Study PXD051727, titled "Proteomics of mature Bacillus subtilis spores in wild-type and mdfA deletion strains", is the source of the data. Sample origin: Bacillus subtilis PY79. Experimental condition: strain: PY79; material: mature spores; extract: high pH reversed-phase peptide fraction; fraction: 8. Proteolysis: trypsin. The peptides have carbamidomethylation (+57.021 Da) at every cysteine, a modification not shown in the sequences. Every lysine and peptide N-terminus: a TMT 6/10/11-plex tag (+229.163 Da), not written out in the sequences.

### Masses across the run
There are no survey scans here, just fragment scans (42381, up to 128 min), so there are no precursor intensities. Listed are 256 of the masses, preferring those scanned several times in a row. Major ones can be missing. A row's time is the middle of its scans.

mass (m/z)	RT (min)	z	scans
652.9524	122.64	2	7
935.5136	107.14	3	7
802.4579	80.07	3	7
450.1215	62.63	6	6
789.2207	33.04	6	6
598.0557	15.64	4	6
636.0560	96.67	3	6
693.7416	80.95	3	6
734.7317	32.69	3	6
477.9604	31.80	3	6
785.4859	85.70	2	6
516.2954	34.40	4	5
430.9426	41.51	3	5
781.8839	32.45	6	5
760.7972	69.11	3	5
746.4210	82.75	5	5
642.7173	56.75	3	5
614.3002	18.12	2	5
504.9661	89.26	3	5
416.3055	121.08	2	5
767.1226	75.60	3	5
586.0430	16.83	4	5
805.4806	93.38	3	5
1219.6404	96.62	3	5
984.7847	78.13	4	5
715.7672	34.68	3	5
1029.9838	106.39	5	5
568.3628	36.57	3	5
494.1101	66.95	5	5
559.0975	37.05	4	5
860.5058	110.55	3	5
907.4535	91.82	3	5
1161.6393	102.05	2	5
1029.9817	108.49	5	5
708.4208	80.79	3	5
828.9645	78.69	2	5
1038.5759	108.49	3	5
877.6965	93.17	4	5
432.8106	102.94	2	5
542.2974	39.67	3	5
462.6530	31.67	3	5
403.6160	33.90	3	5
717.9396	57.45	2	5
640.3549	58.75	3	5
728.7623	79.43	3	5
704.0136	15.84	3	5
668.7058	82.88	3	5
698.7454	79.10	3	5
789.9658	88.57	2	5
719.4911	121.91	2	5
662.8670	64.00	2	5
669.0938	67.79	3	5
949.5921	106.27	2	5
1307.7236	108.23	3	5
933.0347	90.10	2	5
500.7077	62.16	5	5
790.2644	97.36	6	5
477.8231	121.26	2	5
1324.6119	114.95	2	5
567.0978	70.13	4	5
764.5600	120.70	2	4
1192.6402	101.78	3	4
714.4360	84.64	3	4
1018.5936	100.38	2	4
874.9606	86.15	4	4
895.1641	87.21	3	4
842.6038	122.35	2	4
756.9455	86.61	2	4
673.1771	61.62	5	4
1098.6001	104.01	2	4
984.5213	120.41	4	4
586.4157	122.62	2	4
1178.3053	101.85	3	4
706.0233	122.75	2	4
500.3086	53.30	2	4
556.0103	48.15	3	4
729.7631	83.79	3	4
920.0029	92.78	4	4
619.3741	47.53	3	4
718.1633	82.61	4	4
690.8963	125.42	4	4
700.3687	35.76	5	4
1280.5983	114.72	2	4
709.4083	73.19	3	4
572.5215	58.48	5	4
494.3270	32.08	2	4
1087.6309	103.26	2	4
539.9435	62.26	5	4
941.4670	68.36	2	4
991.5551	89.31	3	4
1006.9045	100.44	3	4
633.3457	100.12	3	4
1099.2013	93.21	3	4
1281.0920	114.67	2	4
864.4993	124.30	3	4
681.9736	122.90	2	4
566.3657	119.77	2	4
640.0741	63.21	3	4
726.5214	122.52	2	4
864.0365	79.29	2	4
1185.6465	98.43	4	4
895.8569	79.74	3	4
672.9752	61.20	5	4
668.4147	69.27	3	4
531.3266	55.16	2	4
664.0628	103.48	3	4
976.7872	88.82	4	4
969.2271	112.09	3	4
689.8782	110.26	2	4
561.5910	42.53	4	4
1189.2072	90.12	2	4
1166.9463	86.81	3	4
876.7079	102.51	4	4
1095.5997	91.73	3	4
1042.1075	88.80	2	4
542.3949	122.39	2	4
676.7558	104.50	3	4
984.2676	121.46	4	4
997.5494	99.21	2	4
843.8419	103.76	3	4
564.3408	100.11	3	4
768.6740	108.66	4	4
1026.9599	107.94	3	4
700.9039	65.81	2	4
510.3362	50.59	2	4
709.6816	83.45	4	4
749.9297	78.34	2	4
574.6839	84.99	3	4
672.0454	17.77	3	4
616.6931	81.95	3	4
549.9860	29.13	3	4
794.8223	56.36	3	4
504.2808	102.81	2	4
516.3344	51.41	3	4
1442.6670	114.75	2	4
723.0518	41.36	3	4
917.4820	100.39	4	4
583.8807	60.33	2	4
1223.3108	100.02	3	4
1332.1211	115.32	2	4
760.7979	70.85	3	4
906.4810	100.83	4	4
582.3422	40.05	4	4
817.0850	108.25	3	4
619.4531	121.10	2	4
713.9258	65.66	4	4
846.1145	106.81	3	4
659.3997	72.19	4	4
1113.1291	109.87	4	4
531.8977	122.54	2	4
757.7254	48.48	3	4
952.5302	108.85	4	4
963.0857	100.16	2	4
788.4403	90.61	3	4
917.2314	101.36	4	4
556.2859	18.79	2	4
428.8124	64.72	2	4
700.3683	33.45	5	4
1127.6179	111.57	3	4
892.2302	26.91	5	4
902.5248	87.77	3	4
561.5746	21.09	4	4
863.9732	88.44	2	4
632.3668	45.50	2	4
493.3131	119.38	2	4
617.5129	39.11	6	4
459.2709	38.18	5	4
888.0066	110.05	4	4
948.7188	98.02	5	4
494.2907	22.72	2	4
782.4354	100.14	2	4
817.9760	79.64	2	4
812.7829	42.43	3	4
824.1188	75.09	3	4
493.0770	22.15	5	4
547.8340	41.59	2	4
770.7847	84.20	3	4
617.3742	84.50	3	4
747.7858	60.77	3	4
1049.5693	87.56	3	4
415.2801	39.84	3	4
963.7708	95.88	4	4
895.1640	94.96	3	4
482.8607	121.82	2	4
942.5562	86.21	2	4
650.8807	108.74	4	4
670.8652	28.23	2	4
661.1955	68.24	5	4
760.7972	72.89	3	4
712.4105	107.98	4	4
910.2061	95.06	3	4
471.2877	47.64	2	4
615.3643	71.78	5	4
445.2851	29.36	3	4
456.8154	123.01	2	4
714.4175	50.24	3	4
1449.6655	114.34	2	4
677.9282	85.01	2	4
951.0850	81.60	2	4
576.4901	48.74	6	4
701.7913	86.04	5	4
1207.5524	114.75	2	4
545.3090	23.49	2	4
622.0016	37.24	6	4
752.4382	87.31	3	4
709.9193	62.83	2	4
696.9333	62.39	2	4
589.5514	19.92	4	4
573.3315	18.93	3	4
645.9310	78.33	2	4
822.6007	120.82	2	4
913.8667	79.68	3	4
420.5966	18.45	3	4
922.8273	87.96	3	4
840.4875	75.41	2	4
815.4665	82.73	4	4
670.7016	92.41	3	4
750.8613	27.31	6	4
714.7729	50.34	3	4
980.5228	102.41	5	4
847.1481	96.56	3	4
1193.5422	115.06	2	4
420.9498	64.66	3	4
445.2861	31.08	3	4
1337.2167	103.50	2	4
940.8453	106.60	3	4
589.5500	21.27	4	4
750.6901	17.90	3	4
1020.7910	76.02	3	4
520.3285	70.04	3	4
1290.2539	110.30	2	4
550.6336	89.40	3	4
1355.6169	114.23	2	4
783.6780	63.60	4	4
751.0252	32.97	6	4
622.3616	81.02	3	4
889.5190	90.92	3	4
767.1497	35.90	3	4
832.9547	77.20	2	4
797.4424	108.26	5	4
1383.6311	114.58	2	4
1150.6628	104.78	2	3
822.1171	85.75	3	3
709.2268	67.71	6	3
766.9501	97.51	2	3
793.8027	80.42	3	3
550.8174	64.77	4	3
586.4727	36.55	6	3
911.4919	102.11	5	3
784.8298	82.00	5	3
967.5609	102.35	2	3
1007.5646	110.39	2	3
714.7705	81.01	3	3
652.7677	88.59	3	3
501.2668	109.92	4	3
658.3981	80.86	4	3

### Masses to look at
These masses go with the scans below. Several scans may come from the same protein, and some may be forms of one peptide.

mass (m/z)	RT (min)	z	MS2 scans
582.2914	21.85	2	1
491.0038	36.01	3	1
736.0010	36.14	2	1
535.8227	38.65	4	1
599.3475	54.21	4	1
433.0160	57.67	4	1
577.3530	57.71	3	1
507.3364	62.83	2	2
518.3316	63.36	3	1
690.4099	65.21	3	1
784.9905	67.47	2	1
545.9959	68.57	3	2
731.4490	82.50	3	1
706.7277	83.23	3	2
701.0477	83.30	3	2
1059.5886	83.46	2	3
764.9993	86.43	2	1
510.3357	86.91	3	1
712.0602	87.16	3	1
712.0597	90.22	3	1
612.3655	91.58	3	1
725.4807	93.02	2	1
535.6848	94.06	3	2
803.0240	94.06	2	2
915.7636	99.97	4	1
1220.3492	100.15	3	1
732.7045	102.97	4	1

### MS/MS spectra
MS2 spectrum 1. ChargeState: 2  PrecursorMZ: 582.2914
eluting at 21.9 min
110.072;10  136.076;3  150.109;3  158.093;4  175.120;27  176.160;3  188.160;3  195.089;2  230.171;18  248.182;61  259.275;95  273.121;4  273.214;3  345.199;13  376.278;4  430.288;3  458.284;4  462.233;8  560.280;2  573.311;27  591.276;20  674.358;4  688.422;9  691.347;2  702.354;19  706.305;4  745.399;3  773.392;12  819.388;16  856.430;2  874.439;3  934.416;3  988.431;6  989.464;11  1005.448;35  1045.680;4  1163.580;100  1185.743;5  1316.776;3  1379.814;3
Likeliest peptide: DIDEATDR
Confidence: 0.99
Next best: none close
Fragment ions:
* 1163.580 = precursor
* 573.311 = b3
* 175.120 = y1
* 591.276 = y5
* 702.354 = b4
* 230.171 = cleaved tag
* 819.388 = y7
* 345.199 = b1
* 773.392 = b5
* 989.464 = b7
* 462.233 = y4
* 158.093 = y1-17
* 273.121 = y2-17
* 458.284 = b2
* 706.305 = y6
* 674.358 = a4
* 874.439 = b6
* 430.288 = a2
* 745.399 = a5
* 856.430 = b6-18

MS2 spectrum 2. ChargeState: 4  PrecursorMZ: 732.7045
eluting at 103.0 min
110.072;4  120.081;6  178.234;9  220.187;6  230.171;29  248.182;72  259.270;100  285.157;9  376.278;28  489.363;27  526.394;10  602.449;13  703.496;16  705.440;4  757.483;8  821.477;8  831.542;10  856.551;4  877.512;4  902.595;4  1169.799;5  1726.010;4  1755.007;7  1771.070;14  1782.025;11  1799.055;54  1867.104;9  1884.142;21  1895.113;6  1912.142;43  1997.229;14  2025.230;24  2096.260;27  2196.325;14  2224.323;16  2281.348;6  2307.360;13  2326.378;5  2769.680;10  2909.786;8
Likeliest peptide: QILTENRDKLELIAQTLLK picked at isotope +1
Confidence: 0.90
Next best: none close
Fragment ions:
* 1799.055 = b11
* 1912.142 = b12
* 230.171 = cleaved tag
* 376.278 = y1
* 2096.260 = b14
* 489.363 = y2
* 2025.230 = b13
* 1884.142 = a12
* 703.496 = y4
* 2224.323 = b15
* 1771.070 = a11
* 1997.229 = a13
* 2196.325 = a15
* 602.449 = y3
* 2307.360 = b16-18
* 1782.025 = b11-17
* 1895.113 = b12-17
* 2326.378 = y16-17
* 902.595 = y6

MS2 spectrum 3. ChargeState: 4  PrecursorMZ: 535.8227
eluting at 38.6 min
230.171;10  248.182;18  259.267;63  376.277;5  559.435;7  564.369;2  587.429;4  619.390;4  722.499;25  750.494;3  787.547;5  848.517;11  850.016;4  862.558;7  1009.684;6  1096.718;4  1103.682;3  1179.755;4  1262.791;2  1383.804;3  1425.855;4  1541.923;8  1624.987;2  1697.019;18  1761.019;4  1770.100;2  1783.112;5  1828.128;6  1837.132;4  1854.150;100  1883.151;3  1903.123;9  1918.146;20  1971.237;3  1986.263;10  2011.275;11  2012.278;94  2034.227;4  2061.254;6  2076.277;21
Likeliest peptide: KYM[Oxidation]M[Oxidation]SYLKK
Confidence: 0.75
Next best: none close
Fragment ions:
* 722.499 = a2
* 230.171 = cleaved tag
* 559.435 = a1
* 1009.684 = y4
* 376.277 = y1
* 1096.718 = y5
* 1179.755 = y6-64
* 587.429 = b1
* 750.494 = b2

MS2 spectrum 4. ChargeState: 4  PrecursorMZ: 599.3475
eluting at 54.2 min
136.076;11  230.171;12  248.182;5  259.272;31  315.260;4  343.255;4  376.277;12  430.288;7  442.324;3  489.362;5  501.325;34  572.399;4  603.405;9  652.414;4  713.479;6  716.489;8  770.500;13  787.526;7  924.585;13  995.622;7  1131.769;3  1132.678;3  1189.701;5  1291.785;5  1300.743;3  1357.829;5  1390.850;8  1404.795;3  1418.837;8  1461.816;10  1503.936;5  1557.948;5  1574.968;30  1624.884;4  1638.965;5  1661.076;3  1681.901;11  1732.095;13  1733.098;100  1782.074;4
Likeliest peptide: TVAVIGYGSQGHAHALNLK
Confidence: 0.99
Next best: none close
Fragment ions:
* 501.325 = b3
* 770.500 = b6
* 924.585 = y6
* 376.277 = y1
* 230.171 = cleaved tag
* 1681.901 = y14
* 136.076 = Y immonium
* 1461.816 = y12
* 603.405 = y3
* 716.489 = y4
* 430.288 = b2
* 787.526 = y5
* 995.622 = y7
* 713.479 = b5
* 489.362 = y2
* 1189.701 = y9
* 1624.884 = y13
* 1404.795 = y11
* 1132.678 = y8
* 1300.743 = y10-17

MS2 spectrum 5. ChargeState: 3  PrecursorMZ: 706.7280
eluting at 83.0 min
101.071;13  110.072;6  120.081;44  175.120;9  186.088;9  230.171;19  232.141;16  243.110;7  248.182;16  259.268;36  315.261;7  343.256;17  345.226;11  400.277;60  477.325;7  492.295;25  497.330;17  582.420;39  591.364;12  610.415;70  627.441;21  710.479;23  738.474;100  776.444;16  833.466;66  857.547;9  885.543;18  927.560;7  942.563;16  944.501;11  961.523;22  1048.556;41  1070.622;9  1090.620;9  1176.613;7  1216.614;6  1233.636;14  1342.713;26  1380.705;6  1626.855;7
Likeliest peptide: LGPLQFGQSQGGQVFLGR
Confidence: 0.99
Next best: none close
Fragment ions:
* 738.474 = b5
* 610.415 = b4
* 833.466 = y8
* 400.277 = b2
* 120.081 = F immonium
* 1048.556 = y10
* 582.420 = a4
* 492.295 = y4
* 710.479 = a5
* 961.523 = y9
* 230.171 = cleaved tag
* 885.543 = b6
* 497.330 = b3
* 343.256 = b1
* 776.444 = y7
* 232.141 = y2
* 942.563 = b7
* 1233.636 = y12
* 101.071 = Q immonium
* 591.364 = y5
* 944.501 = y9-17
* 345.226 = y3
* 1070.622 = b8
* 857.547 = a6
* 175.120 = y1
* 186.088 = internal GQ
* 1176.613 = y11
* 243.110 = internal QGG
* 315.261 = a1
* 1380.705 = y13
* 1216.614 = y12-17

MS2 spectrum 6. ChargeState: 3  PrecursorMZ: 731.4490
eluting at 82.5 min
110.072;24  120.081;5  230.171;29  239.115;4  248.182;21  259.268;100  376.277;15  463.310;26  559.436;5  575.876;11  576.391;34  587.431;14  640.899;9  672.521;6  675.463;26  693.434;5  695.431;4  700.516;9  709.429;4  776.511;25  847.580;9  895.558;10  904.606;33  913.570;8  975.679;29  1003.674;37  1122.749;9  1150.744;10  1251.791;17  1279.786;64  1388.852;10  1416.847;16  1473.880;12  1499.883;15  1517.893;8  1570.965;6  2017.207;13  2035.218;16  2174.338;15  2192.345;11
Likeliest peptide: KIFGVFEHTVLSK
Confidence: 0.99
Next best: none close
Fragment ions:
* 1279.786 = b7
* 1003.674 = b5
* 576.391 = y3
* 904.606 = b4
* 230.171 = cleaved tag
* 975.679 = a5
* 463.310 = y2
* 675.463 = y4
* 776.511 = y5
* 110.072 = H immonium
* 1251.791 = a7
* 1416.847 = b8
* 1499.883 = b9-18
* 376.277 = y1
* 587.431 = b1
* 575.876 = b6^2+
* 2192.345 = precursor
* 1388.852 = a8
* 1150.744 = b6
* 895.558 = y6-18
* 1122.749 = a6
* 847.580 = b3
* 700.516 = b2
* 1517.893 = b9
* 913.570 = y6
* 672.521 = a2
* 559.436 = a1
* 120.081 = F immonium
* 239.115 = internal HT

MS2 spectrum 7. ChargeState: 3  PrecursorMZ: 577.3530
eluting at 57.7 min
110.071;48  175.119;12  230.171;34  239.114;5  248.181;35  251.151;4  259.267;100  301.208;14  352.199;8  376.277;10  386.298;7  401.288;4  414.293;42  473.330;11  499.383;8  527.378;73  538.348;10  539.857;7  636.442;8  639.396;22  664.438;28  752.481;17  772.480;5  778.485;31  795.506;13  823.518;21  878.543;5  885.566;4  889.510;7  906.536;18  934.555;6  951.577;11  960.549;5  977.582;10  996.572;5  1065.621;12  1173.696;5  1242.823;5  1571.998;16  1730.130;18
Likeliest peptide: ALLHNQAITHLLR picked at isotope +1
Confidence: 0.99
Next best: none close
Fragment ions:
* 527.378 = b3
* 110.071 = H immonium
* 414.293 = b2
* 230.171 = cleaved tag
* 778.485 = b5
* 664.438 = b4
* 639.396 = y5
* 823.518 = y7
* 906.536 = b6
* 752.481 = y6
* 301.208 = b1
* 175.119 = y1
* 1065.621 = y9
* 951.577 = y8
* 538.348 = y4
* 977.582 = b7
* 636.442 = a4
* 499.383 = a3
* 352.199 = internal ITH
* 889.510 = b6-17
* 386.298 = a2
* 934.555 = y8-17
* 878.543 = a6
* 1173.696 = b9-18
* 239.114 = internal TH
* 960.549 = b7-17
* 251.151 = internal LH
* 401.288 = y3

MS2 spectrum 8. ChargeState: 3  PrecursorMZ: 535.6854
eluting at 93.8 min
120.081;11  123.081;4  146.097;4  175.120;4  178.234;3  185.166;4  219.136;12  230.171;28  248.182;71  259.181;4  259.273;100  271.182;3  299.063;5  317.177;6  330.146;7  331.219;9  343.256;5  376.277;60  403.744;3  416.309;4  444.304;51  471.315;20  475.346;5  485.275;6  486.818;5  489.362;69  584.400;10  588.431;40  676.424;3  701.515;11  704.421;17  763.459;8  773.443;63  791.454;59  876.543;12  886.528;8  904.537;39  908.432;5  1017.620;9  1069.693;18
Likeliest peptide: TIPYSLLVLK
Confidence: 0.99
Next best: none close
Fragment ions:
* 489.362 = y2
* 773.443 = b5-18
* 376.277 = y1
* 791.454 = b5
* 444.304 = b2
* 588.431 = y3
* 904.537 = b6
* 230.171 = cleaved tag
* 704.421 = b4
* 876.543 = a6
* 701.515 = y4
* 331.219 = b1
* 1017.620 = b7
* 763.459 = a5
* 886.528 = b6-18
* 416.309 = a2
* 676.424 = a4

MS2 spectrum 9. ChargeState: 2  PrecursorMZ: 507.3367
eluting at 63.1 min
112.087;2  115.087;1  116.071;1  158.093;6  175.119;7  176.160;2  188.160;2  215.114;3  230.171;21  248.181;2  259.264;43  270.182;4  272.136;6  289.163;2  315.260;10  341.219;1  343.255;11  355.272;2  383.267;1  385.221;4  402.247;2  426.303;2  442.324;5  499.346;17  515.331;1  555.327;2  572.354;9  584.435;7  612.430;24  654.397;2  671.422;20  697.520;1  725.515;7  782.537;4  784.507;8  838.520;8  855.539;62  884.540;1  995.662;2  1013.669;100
Likeliest peptide: IVGLLGGR
Confidence: 0.99
Next best: none close
Fragment ions:
* 1013.669 = precursor
* 612.430 = b4
* 230.171 = cleaved tag
* 671.422 = y7
* 499.346 = b3
* 343.255 = b1
* 315.260 = a1
* 572.354 = y6
* 584.435 = a4
* 725.515 = b5
* 175.119 = y1
* 272.136 = y3-17
* 158.093 = y1-17
* 442.324 = b2
* 782.537 = b6
* 385.221 = y4-17
* 270.182 = internal VGL
* 215.114 = y2-17
* 402.247 = y4
* 289.163 = y3
* 112.087 = R-17 immonium
* 555.327 = y6-17
* 654.397 = y7-17
* 515.331 = y5
* 697.520 = a5
* 383.267 = internal VGLL
* 341.219 = internal GLLG

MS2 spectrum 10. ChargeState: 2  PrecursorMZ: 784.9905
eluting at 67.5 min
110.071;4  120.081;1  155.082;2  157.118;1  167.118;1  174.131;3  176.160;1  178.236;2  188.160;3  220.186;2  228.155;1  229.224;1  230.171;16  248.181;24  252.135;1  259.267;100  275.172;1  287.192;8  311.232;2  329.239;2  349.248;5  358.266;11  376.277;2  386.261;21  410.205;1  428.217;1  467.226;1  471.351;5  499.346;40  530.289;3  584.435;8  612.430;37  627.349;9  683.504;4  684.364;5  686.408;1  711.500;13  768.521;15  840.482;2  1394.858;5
Likeliest peptide: GVLLVGPP[Oxidation]GTGK
Confidence: 0.70
Next best: none close
Fragment ions:
* 499.346 = b3
* 612.430 = b4
* 386.261 = b2
* 230.171 = cleaved tag
* 768.521 = b6
* 711.500 = b5
* 358.266 = a2
* 584.435 = a4
* 287.192 = b1
* 471.351 = a3
* 683.504 = a5
* 155.082 = internal GP
* 376.277 = y1
* 840.482 = y7-18
* 686.408 = y5-18

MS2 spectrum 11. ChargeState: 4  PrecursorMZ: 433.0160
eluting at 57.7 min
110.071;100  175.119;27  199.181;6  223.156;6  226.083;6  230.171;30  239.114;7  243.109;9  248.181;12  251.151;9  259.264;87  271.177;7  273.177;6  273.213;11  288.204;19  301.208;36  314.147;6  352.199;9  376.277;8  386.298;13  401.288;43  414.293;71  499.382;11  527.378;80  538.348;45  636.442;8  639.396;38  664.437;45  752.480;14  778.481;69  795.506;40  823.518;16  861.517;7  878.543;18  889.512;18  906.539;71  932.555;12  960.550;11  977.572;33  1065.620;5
Likeliest peptide: ALLHNQAITHLLR
Confidence: 0.99
Next best: none close
Fragment ions:
* 110.071 = H immonium
* 527.378 = b3
* 906.539 = b6
* 414.293 = b2
* 778.481 = b5
* 664.437 = b4
* 538.348 = y4
* 401.288 = y3
* 639.396 = y5
* 301.208 = b1
* 977.572 = b7
* 230.171 = cleaved tag
* 175.119 = y1
* 288.204 = y2
* 889.512 = b6-17
* 878.543 = a6
* 823.518 = y7
* 752.480 = y6
* 386.298 = a2
* 273.213 = a1
* 499.382 = a3
* 960.550 = b7-17
* 251.151 = internal LH
* 243.109 = internal NQ
* 352.199 = internal ITH
* 636.442 = a4
* 239.114 = internal TH
* 271.177 = y2-17
* 223.156 = internal LH-28
* 314.147 = internal NQA
* 1065.620 = y9

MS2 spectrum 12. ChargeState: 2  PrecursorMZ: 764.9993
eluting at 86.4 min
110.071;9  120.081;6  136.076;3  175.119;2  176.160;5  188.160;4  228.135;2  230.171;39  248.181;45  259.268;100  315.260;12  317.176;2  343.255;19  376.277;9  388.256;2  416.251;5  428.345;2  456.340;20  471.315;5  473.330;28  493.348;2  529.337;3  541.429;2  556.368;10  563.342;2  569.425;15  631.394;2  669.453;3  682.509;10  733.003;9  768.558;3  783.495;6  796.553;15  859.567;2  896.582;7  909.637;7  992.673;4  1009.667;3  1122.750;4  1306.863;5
Likeliest peptide: IIILNLM[Oxidation]PK
Confidence: 0.99
Next best: none close
Fragment ions:
* 230.171 = cleaved tag
* 473.330 = y2
* 456.340 = b2
* 343.255 = b1
* 569.425 = b3
* 796.553 = b5
* 315.260 = a1
* 682.509 = b4
* 556.368 = y3-64
* 733.003 = precursor-64^2+
* 376.277 = y1
* 909.637 = b6
* 896.582 = y6-64
* 783.495 = y5-64
* 992.673 = b7-64
* 1122.750 = y8-64
* 669.453 = y4-64
* 1009.667 = y7-64
* 768.558 = a5
* 428.345 = a2
* 541.429 = a3

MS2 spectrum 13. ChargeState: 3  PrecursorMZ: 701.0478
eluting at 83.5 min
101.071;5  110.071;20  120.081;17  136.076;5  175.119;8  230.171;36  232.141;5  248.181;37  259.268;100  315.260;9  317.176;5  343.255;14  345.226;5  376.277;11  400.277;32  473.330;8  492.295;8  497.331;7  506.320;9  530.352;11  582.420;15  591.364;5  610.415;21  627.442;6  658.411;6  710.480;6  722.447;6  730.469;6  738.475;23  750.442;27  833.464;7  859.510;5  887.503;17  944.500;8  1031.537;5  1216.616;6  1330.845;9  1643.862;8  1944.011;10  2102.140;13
Against scan 5, the neutral mass is about 17.04 Da lighter. The peaks in common include that scan's b4, b5, y1, y2, y3, y4, y5 and y8. Moved by the same mass: scan 5's y9 to 944.500, y10 to 1031.537, y12 to 1216.616.
Likeliest peptide: LGPLQFGQSQ[Ammonia-loss]GGQVFLGR
Confidence: 0.60
Next best: LGPLQFGQ[Ammonia-loss]SQGGQVFLGR, probability 0.10
Fragment ions, taking the likeliest candidate:
* 230.171 = cleaved tag
* 400.277 = b2
* 738.475 = b5
* 610.415 = b4
* 120.081 = F immonium
* 582.420 = a4
* 343.255 = b1
* 315.260 = a1
* 944.500 = y9
* 175.119 = y1
* 492.295 = y4
* 833.464 = y8
* 497.331 = b3
* 710.480 = a5
* 1216.616 = y12
* 232.141 = y2
* 101.071 = Q immonium
* 591.364 = y5
* 1031.537 = y10
* 345.226 = y3

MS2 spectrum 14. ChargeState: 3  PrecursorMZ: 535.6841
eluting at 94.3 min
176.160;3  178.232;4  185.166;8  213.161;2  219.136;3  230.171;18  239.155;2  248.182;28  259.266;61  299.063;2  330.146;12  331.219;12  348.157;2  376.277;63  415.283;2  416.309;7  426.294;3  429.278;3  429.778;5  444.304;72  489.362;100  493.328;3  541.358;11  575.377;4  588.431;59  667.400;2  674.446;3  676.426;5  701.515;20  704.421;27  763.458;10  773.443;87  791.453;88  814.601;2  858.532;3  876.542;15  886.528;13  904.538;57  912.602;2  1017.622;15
The same precursor as scan 8. Recurring here: scan 8's b4, b5, b6, b7, y1, y2, y3 and y4.
Likeliest peptide: TIPYSLLVLK
Confidence: 0.99
Next best: none close
Fragment ions:
* 489.362 = y2
* 791.453 = b5
* 773.443 = b5-18
* 444.304 = b2
* 376.277 = y1
* 588.431 = y3
* 904.538 = b6
* 704.421 = b4
* 701.515 = y4
* 230.171 = cleaved tag
* 1017.622 = b7
* 876.542 = a6
* 886.528 = b6-18
* 331.219 = b1
* 330.146 = internal PYS-18
* 541.358 = b3
* 763.458 = a5
* 185.166 = internal LV-28
* 416.309 = a2
* 676.426 = a4
* 426.294 = b2-18
* 213.161 = internal LV
* 814.601 = y5
* 348.157 = internal PYS

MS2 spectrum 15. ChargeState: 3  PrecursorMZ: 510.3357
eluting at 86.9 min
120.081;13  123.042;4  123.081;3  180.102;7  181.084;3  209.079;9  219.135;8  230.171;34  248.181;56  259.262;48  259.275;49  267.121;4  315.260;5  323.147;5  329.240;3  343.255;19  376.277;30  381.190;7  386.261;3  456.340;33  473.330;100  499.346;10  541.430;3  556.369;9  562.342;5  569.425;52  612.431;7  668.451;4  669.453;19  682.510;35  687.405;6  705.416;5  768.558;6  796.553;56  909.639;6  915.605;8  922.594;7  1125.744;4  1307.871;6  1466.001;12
Same neutral mass as scan 12, in a different charge state and at about the same time. The peaks in common include scan 12's b1, b2, b3, b4, b5, b6, y1 and y2.
Likeliest peptide: IIILNLM[Oxidation]PK
Confidence: 0.99
Next best: none close
Fragment ions:
* 473.330 = y2
* 796.553 = b5
* 569.425 = b3
* 682.510 = b4
* 230.171 = cleaved tag
* 456.340 = b2
* 376.277 = y1
* 669.453 = y4-64
* 343.255 = b1
* 556.369 = y3-64
* 909.639 = b6
* 768.558 = a5
* 315.260 = a1
* 541.430 = a3

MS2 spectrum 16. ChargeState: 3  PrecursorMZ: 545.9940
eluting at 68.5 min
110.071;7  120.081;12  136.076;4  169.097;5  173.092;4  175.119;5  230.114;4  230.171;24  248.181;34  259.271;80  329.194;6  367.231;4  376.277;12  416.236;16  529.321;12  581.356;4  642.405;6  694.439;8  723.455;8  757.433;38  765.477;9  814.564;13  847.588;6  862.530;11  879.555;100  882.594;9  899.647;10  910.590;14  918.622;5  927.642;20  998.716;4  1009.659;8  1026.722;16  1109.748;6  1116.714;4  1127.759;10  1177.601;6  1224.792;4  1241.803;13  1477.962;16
Likeliest peptide: ADILDPALLRPGR
Confidence: 0.99
Next best: none close
Fragment ions:
* 879.555 = y8
* 757.433 = b5
* 230.171 = cleaved tag
* 416.236 = b2
* 529.321 = b3
* 862.530 = y8-17
* 765.477 = y7-17
* 694.439 = y6-17
* 642.405 = b4
* 329.194 = y3
* 175.119 = y1
* 581.356 = y5-17

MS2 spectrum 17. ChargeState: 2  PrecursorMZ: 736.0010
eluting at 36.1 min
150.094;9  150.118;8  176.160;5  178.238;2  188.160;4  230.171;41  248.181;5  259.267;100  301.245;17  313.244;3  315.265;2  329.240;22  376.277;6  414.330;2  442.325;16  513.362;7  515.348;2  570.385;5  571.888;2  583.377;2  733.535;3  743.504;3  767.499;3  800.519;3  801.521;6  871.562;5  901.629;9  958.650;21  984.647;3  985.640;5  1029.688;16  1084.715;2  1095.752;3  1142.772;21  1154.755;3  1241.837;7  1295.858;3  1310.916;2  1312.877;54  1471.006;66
Likeliest peptide: VIAGPAKK
Confidence: 0.99
Next best: none close
Fragment ions:
* 1471.006 = precursor
* 230.171 = cleaved tag
* 329.240 = b1
* 1142.772 = y7
* 958.650 = y5
* 301.245 = a1
* 442.325 = b2
* 1029.688 = y6
* 901.629 = y4
* 513.362 = b3
* 376.277 = y1
* 570.385 = b4
* 733.535 = y2
* 515.348 = y6^2+
* 414.330 = a2
* 583.377 = internal GPAK
* 571.888 = y7^2+

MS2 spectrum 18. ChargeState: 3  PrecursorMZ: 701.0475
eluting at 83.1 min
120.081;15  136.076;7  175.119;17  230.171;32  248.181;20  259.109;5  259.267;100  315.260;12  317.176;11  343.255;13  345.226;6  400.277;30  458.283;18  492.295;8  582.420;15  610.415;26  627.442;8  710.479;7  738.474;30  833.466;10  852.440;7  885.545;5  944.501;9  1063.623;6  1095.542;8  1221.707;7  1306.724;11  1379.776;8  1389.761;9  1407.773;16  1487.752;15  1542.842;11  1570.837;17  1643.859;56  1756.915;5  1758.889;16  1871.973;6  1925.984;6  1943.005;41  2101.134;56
Likeliest peptide: LGPLQFGQSQ[Ammonia-loss]GGQVFLGR
Confidence: 0.45
Next best: LGPLQFGQ[Ammonia-loss]SQGGQVFLGR, probability 0.30
Fragment ions, taking the likeliest candidate:
* 2101.134 = precursor
* 230.171 = cleaved tag
* 738.474 = b5
* 400.277 = b2
* 610.415 = b4
* 175.119 = y1
* 1758.889 = y17
* 120.081 = F immonium
* 582.420 = a4
* 343.255 = b1
* 315.260 = a1
* 833.466 = y8
* 944.501 = y9
* 492.295 = y4
* 710.479 = a5
* 345.226 = y3
* 1756.915 = b15
* 885.545 = b6

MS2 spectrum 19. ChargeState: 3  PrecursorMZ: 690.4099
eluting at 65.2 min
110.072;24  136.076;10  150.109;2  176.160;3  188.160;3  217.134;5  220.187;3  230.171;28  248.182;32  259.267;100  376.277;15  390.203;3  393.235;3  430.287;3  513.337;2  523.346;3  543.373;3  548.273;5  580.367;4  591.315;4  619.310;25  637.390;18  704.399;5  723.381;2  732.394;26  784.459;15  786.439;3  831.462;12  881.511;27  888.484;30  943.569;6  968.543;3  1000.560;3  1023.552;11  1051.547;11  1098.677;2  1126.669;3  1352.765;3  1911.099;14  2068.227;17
Likeliest peptide: YFQTKPELLDK
Confidence: 0.90
Next best: none close
Fragment ions:
* 230.171 = cleaved tag
* 376.277 = y1
* 136.076 = Y immonium
* 943.569 = y6
* 1126.669 = b5
* 1352.765 = b7
* 393.235 = b1
* 1098.677 = a5

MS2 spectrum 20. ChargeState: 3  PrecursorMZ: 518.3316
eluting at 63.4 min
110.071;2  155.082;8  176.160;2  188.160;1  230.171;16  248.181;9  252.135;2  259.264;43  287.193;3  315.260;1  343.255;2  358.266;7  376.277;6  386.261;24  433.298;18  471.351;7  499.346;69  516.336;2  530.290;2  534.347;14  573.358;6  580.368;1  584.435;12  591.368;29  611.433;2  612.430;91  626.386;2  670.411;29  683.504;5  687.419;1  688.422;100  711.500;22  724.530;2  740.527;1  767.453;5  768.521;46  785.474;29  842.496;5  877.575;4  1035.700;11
Likeliest peptide: GVLLVGPPGTGK
Confidence: 0.99
Next best: none close
Fragment ions:
* 688.422 = y5
* 612.430 = b4
* 499.346 = b3
* 768.521 = b6
* 785.474 = y6
* 591.368 = y4
* 670.411 = y5-18
* 386.261 = b2
* 711.500 = b5
* 433.298 = y2
* 230.171 = cleaved tag
* 534.347 = y3
* 584.435 = a4
* 155.082 = internal GP
* 471.351 = a3
* 358.266 = a2
* 573.358 = y4-18
* 376.277 = y1
* 842.496 = y7
* 683.504 = a5
* 287.193 = b1
* 516.336 = y3-18
* 252.135 = internal GPP
* 740.527 = a6

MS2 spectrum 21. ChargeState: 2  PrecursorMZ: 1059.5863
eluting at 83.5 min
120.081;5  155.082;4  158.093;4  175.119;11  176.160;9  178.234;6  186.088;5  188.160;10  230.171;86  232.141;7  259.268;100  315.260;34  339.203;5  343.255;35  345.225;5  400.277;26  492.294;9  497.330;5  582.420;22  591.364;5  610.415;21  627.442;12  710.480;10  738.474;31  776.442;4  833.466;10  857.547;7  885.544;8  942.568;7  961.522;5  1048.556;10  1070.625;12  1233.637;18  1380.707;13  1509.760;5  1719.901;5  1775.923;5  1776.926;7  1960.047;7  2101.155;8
Same neutral mass as scan 5, at another charge and at about the same time. Recurring here: that scan's y4, y5, y7, y8, y9, y10, y12 and y13.
Likeliest peptide: LGPLQFGQSQGGQVFLGR
Confidence: 0.99
Next best: none close
Fragment ions:
* 230.171 = cleaved tag
* 343.255 = b1
* 315.260 = a1
* 738.474 = b5
* 400.277 = b2
* 582.420 = a4
* 610.415 = b4
* 1233.637 = y12
* 1380.707 = y13
* 1070.625 = b8
* 175.119 = y1
* 1048.556 = y10
* 710.480 = a5
* 833.466 = y8
* 492.294 = y4
* 885.544 = b6
* 942.568 = b7
* 1776.926 = y17 isotope
* 232.141 = y2
* 857.547 = a6
* 120.081 = F immonium
* 961.522 = y9
* 345.225 = y3
* 1775.923 = y17
* 186.088 = internal GQ
* 497.330 = b3
* 339.203 = internal PLQ
* 591.364 = y5
* 155.082 = internal GP
* 776.442 = y7
* 158.093 = y1-17

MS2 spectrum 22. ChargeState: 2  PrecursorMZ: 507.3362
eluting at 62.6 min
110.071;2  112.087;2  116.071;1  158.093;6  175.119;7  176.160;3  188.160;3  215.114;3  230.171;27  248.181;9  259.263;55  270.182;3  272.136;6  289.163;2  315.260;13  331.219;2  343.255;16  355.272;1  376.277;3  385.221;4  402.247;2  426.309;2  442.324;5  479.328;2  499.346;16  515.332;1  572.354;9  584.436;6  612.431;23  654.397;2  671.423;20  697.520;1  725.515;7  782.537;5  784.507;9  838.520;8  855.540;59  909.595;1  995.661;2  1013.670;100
Same precursor as scan 9. The peaks in common include that scan's b5, b6, y1, y3, y4, y5, y6 and y7.
Likeliest peptide: IVGLLGGR
Confidence: 0.99
Next best: none close
Fragment ions:
* 1013.670 = precursor
* 230.171 = cleaved tag
* 612.431 = b4
* 671.423 = y7
* 343.255 = b1
* 499.346 = b3
* 315.260 = a1
* 572.354 = y6
* 725.515 = b5
* 175.119 = y1
* 158.093 = y1-17
* 584.436 = a4
* 272.136 = y3-17
* 782.537 = b6
* 442.324 = b2
* 385.221 = y4-17
* 270.182 = internal VGL
* 215.114 = y2-17
* 402.247 = y4
* 289.163 = y3
* 112.087 = R-17 immonium
* 654.397 = y7-17
* 515.332 = y5
* 697.520 = a5

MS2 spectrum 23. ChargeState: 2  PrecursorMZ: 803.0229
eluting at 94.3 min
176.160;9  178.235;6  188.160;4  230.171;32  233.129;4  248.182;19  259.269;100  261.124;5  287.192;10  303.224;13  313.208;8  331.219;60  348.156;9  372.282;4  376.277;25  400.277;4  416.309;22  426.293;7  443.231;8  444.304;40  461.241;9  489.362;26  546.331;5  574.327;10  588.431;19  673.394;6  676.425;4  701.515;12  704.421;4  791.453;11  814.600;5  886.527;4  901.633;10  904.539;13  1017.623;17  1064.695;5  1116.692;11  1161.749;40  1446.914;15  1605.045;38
The same neutral mass as scan 14, at another charge and at about the same time. Recurring here: that scan's b5, b6, b7, y1, y2, y3, y4 and y5.
Likeliest peptide: TIPYSLLVLK
Confidence: 0.99
Next best: none close
Fragment ions:
* 331.219 = b1
* 444.304 = b2
* 1161.749 = y8
* 1605.045 = precursor
* 230.171 = cleaved tag
* 489.362 = y2
* 376.277 = y1
* 416.309 = a2
* 588.431 = y3
* 1017.623 = b7
* 904.539 = b6
* 303.224 = a1
* 701.515 = y4
* 791.453 = b5
* 1116.692 = b8
* 574.327 = internal PYSLL
* 901.633 = y6
* 461.241 = internal IPYS
* 348.156 = internal PYS
* 426.293 = b2-18
* 673.394 = internal PYSLLV
* 261.124 = internal PY
* 1064.695 = y7
* 814.600 = y5
* 704.421 = b4
* 233.129 = internal PY-28
* 676.425 = a4
* 886.527 = b6-18

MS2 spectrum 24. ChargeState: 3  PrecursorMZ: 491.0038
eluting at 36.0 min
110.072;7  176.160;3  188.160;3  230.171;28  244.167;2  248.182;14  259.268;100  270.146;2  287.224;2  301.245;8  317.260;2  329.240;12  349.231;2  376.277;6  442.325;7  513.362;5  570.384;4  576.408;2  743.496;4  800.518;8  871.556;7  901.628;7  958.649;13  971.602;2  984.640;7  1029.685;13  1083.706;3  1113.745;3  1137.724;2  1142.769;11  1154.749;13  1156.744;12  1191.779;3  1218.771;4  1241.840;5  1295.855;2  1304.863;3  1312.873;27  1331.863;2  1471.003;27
Same neutral mass as scan 17, at another charge and at about the same time. Shared peaks include that scan's b2, b3, b4, y1, y4, y5, y6 and y7.
Likeliest peptide: VIAGPAKK
Confidence: 0.99
Next best: none close
Fragment ions:
* 230.171 = cleaved tag
* 1471.003 = precursor
* 1029.685 = y6
* 958.649 = y5
* 329.240 = b1
* 1142.769 = y7
* 301.245 = a1
* 442.325 = b2
* 901.628 = y4
* 376.277 = y1
* 513.362 = b3
* 570.384 = b4

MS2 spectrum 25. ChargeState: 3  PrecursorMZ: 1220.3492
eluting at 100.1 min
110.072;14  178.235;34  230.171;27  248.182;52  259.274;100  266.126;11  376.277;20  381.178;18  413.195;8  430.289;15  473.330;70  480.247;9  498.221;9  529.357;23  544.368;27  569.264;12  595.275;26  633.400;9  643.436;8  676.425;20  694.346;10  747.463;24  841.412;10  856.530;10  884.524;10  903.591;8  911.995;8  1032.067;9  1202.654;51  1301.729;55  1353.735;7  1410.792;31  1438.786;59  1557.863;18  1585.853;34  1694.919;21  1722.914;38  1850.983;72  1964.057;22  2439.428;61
Likeliest peptide: SLVFAHGFNVHFHQIVPPADVDVFLVAPK
Confidence: 0.98
Next best: none close
Fragment ions:
* 1850.983 = b14
* 473.330 = y2
* 1438.786 = b11
* 1301.729 = b10
* 1202.654 = b9
* 1722.914 = b13
* 1585.853 = b12
* 1410.792 = a11
* 230.171 = cleaved tag
* 544.368 = y3
* 595.275 = internal PPADVD
* 747.463 = b5
* 529.357 = b3
* 1964.057 = b15
* 1694.919 = a13
* 376.277 = y1
* 676.425 = b4
* 1557.863 = a12
* 381.178 = internal PPAD
* 430.289 = b2
* 110.072 = H immonium
* 266.126 = internal HQ
* 856.530 = a6
* 884.524 = b6
* 480.247 = internal PPADV
* 1032.067 = b16^2+
* 498.221 = internal PADVD
* 643.436 = y4
* 413.195 = internal FHQ
* 903.591 = y6

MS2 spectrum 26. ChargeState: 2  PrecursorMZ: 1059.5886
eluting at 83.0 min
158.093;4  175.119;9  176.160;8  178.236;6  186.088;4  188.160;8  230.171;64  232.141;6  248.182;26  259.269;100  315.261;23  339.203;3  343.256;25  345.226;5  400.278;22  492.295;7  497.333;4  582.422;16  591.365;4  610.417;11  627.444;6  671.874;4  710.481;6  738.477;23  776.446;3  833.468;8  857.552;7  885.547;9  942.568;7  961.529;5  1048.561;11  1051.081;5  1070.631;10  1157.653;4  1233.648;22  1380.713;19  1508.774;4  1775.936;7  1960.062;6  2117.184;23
The same neutral mass as scan 5, in a different charge state and at about the same time. The peaks in common include scan 5's y4, y5, y7, y8, y9, y10, y12 and y13.
Likeliest peptide: LGPLQFGQSQGGQVFLGR
Confidence: 0.99
Next best: none close
Fragment ions:
* 230.171 = cleaved tag
* 343.256 = b1
* 315.261 = a1
* 738.477 = b5
* 400.278 = b2
* 1233.648 = y12
* 1380.713 = y13
* 582.422 = a4
* 610.417 = b4
* 1048.561 = y10
* 1070.631 = b8
* 885.547 = b6
* 175.119 = y1
* 833.468 = y8
* 1775.936 = y17
* 857.552 = a6
* 492.295 = y4
* 942.568 = b7
* 710.481 = a5
* 232.141 = y2
* 1051.081 = precursor-17^2+
* 961.529 = y9
* 345.226 = y3
* 1157.653 = b9
* 497.333 = b3
* 1508.774 = y14
* 186.088 = internal GQ
* 158.093 = y1-17
* 591.365 = y5
* 776.446 = y7
* 339.203 = internal PLQ

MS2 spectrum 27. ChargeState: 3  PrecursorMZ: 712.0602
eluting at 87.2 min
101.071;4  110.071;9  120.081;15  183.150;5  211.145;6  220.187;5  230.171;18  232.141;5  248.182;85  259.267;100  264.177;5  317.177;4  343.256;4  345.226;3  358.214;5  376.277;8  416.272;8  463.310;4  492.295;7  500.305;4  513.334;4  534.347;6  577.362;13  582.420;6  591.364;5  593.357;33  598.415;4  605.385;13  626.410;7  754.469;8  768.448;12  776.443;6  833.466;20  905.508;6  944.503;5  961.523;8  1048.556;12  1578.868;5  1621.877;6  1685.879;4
Likeliest peptide: LGP[Oxidation]LQFGQSQGGQVFLGR
Confidence: 0.40
Next best: none close
Fragment ions:
* 833.466 = y8
* 230.171 = cleaved tag
* 120.081 = F immonium
* 1048.556 = y10
* 961.523 = y9
* 754.469 = b5
* 626.410 = b4
* 492.295 = y4
* 776.443 = y7
* 944.503 = y9-17
* 232.141 = y2
* 591.364 = y5
* 101.071 = Q immonium
* 343.256 = b1
* 598.415 = a4
* 345.226 = y3

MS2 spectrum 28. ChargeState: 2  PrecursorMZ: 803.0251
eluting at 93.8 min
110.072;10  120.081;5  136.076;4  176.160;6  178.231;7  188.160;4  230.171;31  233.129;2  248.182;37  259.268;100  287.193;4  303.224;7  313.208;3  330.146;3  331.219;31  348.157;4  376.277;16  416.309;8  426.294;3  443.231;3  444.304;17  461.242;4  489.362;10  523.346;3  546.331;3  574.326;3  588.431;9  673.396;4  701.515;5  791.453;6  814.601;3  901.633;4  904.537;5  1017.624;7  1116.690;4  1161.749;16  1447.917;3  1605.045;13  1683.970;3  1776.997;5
Same neutral mass as scan 8, at another charge and at about the same time. The peaks in common include that scan's b2, b5, b6, b7, y1, y2, y3 and y4.
Likeliest peptide: TIPYSLLVLK
Confidence: 0.99
Next best: none close
Fragment ions:
* 331.219 = b1
* 230.171 = cleaved tag
* 444.304 = b2
* 1161.749 = y8
* 376.277 = y1
* 1605.045 = precursor
* 489.362 = y2
* 588.431 = y3
* 416.309 = a2
* 303.224 = a1
* 1017.624 = b7
* 791.453 = b5
* 904.537 = b6
* 701.515 = y4
* 348.157 = internal PYS
* 901.633 = y6
* 461.242 = internal IPYS
* 673.396 = internal PYSLLV
* 136.076 = Y immonium
* 1116.690 = b8
* 574.326 = internal PYSLL
* 523.346 = b3-18
* 426.294 = b2-18
* 330.146 = internal PYS-18
* 814.601 = y5

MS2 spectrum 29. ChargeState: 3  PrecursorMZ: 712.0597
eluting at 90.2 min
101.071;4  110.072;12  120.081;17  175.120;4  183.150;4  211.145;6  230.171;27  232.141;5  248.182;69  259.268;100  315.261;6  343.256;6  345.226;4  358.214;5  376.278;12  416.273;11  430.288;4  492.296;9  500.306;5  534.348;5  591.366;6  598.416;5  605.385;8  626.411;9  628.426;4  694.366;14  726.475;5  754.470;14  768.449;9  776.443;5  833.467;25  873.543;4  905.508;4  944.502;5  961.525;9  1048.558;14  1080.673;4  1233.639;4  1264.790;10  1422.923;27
Likeliest peptide: LGP[Oxidation]LQFGQSQGGQVFLGR
Confidence: 0.45
Next best: none close
Fragment ions:
* 230.171 = cleaved tag
* 833.467 = y8
* 120.081 = F immonium
* 754.470 = b5
* 1048.558 = y10
* 961.525 = y9
* 492.296 = y4
* 626.411 = b4
* 591.366 = y5
* 315.261 = a1
* 343.256 = b1
* 726.475 = a5
* 776.443 = y7
* 598.416 = a4
* 232.141 = y2
* 944.502 = y9-17
* 101.071 = Q immonium
* 175.120 = y1
* 345.226 = y3
* 1233.639 = y12

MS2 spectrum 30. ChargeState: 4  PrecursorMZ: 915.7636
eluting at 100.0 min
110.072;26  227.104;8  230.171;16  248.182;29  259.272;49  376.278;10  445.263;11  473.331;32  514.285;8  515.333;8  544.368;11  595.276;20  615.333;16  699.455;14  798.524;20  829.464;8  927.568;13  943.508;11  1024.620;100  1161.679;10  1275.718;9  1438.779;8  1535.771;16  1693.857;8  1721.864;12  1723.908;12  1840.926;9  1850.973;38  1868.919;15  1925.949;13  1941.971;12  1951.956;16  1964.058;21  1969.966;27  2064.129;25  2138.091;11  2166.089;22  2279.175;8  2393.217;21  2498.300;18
Likeliest peptide: SLVFAHGFNVHFHQIVPPADVDVFLVAPK picked at isotope +1
Confidence: 0.60
Next best: none close
Fragment ions:
* 1850.973 = b14
* 473.331 = y2
* 110.072 = H immonium
* 1964.058 = b15
* 230.171 = cleaved tag
* 544.368 = y3
* 376.278 = y1
* 1438.779 = b11

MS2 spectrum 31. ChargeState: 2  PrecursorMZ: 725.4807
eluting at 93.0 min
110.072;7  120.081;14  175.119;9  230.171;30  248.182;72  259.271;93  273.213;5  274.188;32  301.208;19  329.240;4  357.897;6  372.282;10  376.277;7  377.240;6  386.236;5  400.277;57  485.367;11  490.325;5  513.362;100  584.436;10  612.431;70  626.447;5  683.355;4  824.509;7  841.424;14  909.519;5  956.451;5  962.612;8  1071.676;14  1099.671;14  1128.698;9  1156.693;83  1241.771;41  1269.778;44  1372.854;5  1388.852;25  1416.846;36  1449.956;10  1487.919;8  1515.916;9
Likeliest peptide: unknown

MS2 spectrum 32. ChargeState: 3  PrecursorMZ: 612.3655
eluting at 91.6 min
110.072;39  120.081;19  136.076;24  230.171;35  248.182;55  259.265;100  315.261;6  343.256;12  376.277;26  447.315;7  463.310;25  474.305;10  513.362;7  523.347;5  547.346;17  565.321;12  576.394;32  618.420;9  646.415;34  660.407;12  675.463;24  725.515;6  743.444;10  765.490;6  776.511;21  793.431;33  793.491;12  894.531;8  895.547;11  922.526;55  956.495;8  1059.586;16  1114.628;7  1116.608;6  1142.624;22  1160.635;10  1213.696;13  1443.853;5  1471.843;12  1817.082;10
Against scan 6, this peptide measures about 357.25 Da lighter. Shared peaks include scan 6's y1, y2, y3, y4 and y5. Shifted by that mass: that scan's b2 to 343.256 (b1 here), b4 to 547.346 (b3 here), b5 to 646.415 (b4 here), b6 to 793.491 (b5 here), b7 to 922.526 (b6 here).
Likeliest peptide: IFGVFEHTVLSK
Confidence: 0.99
Next best: none close
Fragment ions:
* 922.526 = b6
* 110.072 = H immonium
* 230.171 = cleaved tag
* 646.415 = b4
* 576.394 = y3
* 376.277 = y1
* 463.310 = y2
* 675.463 = y4
* 1142.624 = b8-18
* 776.511 = y5
* 120.081 = F immonium
* 547.346 = b3
* 1059.586 = b7
* 343.256 = b1
* 793.491 = b5
* 1160.635 = b8
* 618.420 = a4
* 894.531 = a6
* 315.261 = a1
* 765.490 = a5
Looks chimeric with: TSFLDYAM[Oxidation]SVIVSR [z=3] - y4 474.305, b3 565.321, y6 660.407, b5 793.431, b6 956.495

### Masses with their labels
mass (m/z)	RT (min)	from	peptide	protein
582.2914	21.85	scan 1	DIDEATDR	ftsH
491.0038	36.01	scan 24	VIAGPAKK	ftsH
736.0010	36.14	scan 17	VIAGPAKK	ftsH
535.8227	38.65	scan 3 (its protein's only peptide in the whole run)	KYM[Oxidation]M[Oxidation]SYLKK (uncertain)	yneF, if the peptide is right (rests on one peptide)
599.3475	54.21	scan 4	TVAVIGYGSQGHAHALNLK	ilvC
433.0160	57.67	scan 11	ALLHNQAITHLLR	rnhC
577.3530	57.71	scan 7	ALLHNQAITHLLR picked at isotope +1	rnhC
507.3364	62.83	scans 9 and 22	IVGLLGGR	ftsH
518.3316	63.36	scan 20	GVLLVGPPGTGK	ftsH
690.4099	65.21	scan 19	YFQTKPELLDK	ftsH
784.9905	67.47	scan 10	GVLLVGPP[Oxidation]GTGK (uncertain)	ftsH, if the peptide is right
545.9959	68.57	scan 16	ADILDPALLRPGR	ftsH
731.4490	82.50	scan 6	KIFGVFEHTVLSK	metAA
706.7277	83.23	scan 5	LGPLQFGQSQGGQVFLGR	ftsH
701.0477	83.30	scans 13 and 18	LGPLQFGQSQ[Ammonia-loss]GGQVFLGR (uncertain)	ftsH, if the peptide is right
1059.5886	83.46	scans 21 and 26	LGPLQFGQSQGGQVFLGR	ftsH
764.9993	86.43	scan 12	IIILNLM[Oxidation]PK	metAA
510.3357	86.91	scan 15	IIILNLM[Oxidation]PK	metAA
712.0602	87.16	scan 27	LGP[Oxidation]LQFGQSQGGQVFLGR (only a guess)	ftsH, if the peptide is right
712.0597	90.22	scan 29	LGP[Oxidation]LQFGQSQGGQVFLGR (only a guess)	ftsH, if the peptide is right
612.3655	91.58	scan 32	IFGVFEHTVLSK	metAA
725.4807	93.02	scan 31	unassigned	-
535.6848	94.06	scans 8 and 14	TIPYSLLVLK	rnhC
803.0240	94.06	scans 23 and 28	TIPYSLLVLK	rnhC
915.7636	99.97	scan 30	SLVFAHGFNVHFHQIVPPADVDVFLVAPK picked at isotope +1 (uncertain)	ilvC, if the peptide is right
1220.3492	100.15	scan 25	SLVFAHGFNVHFHQIVPPADVDVFLVAPK	ilvC
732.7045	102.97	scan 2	QILTENRDKLELIAQTLLK picked at isotope +1	ftsH

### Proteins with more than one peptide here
- Scans 1, 2, 5, 9, 16, 17, 19, 20, 21, 22, 24 and 26: 8 peptides of ATP-dependent zinc metalloprotease FtsH (ftsH, P37476). These scans cover residues 196-207, 309-321, 393-408, 464-482, 520-537 and 570-588 of its 637 residues. Scans 10, 13, 18, 27 and 29 may belong here too.
- Scans 4 and 25: 2 peptides of Ketol-acid reductoisomerase (NADP(+)) (ilvC, P37253). These scans cover residues 19-37 and 102-130 of its 342 residues. Scan 30 may belong here too.
- Scans 6, 12, 15 and 32: 3 peptides of Homoserine O-acetyltransferase (metAA, P54167). These scans cover residues 38-46 and 163-175 of its 301 residues.
- Scans 7, 8, 11, 14, 23 and 28: 2 peptides of Ribonuclease HIII (rnhC, P94541). These scans cover residues 152-161 and 180-192 of its 313 residues.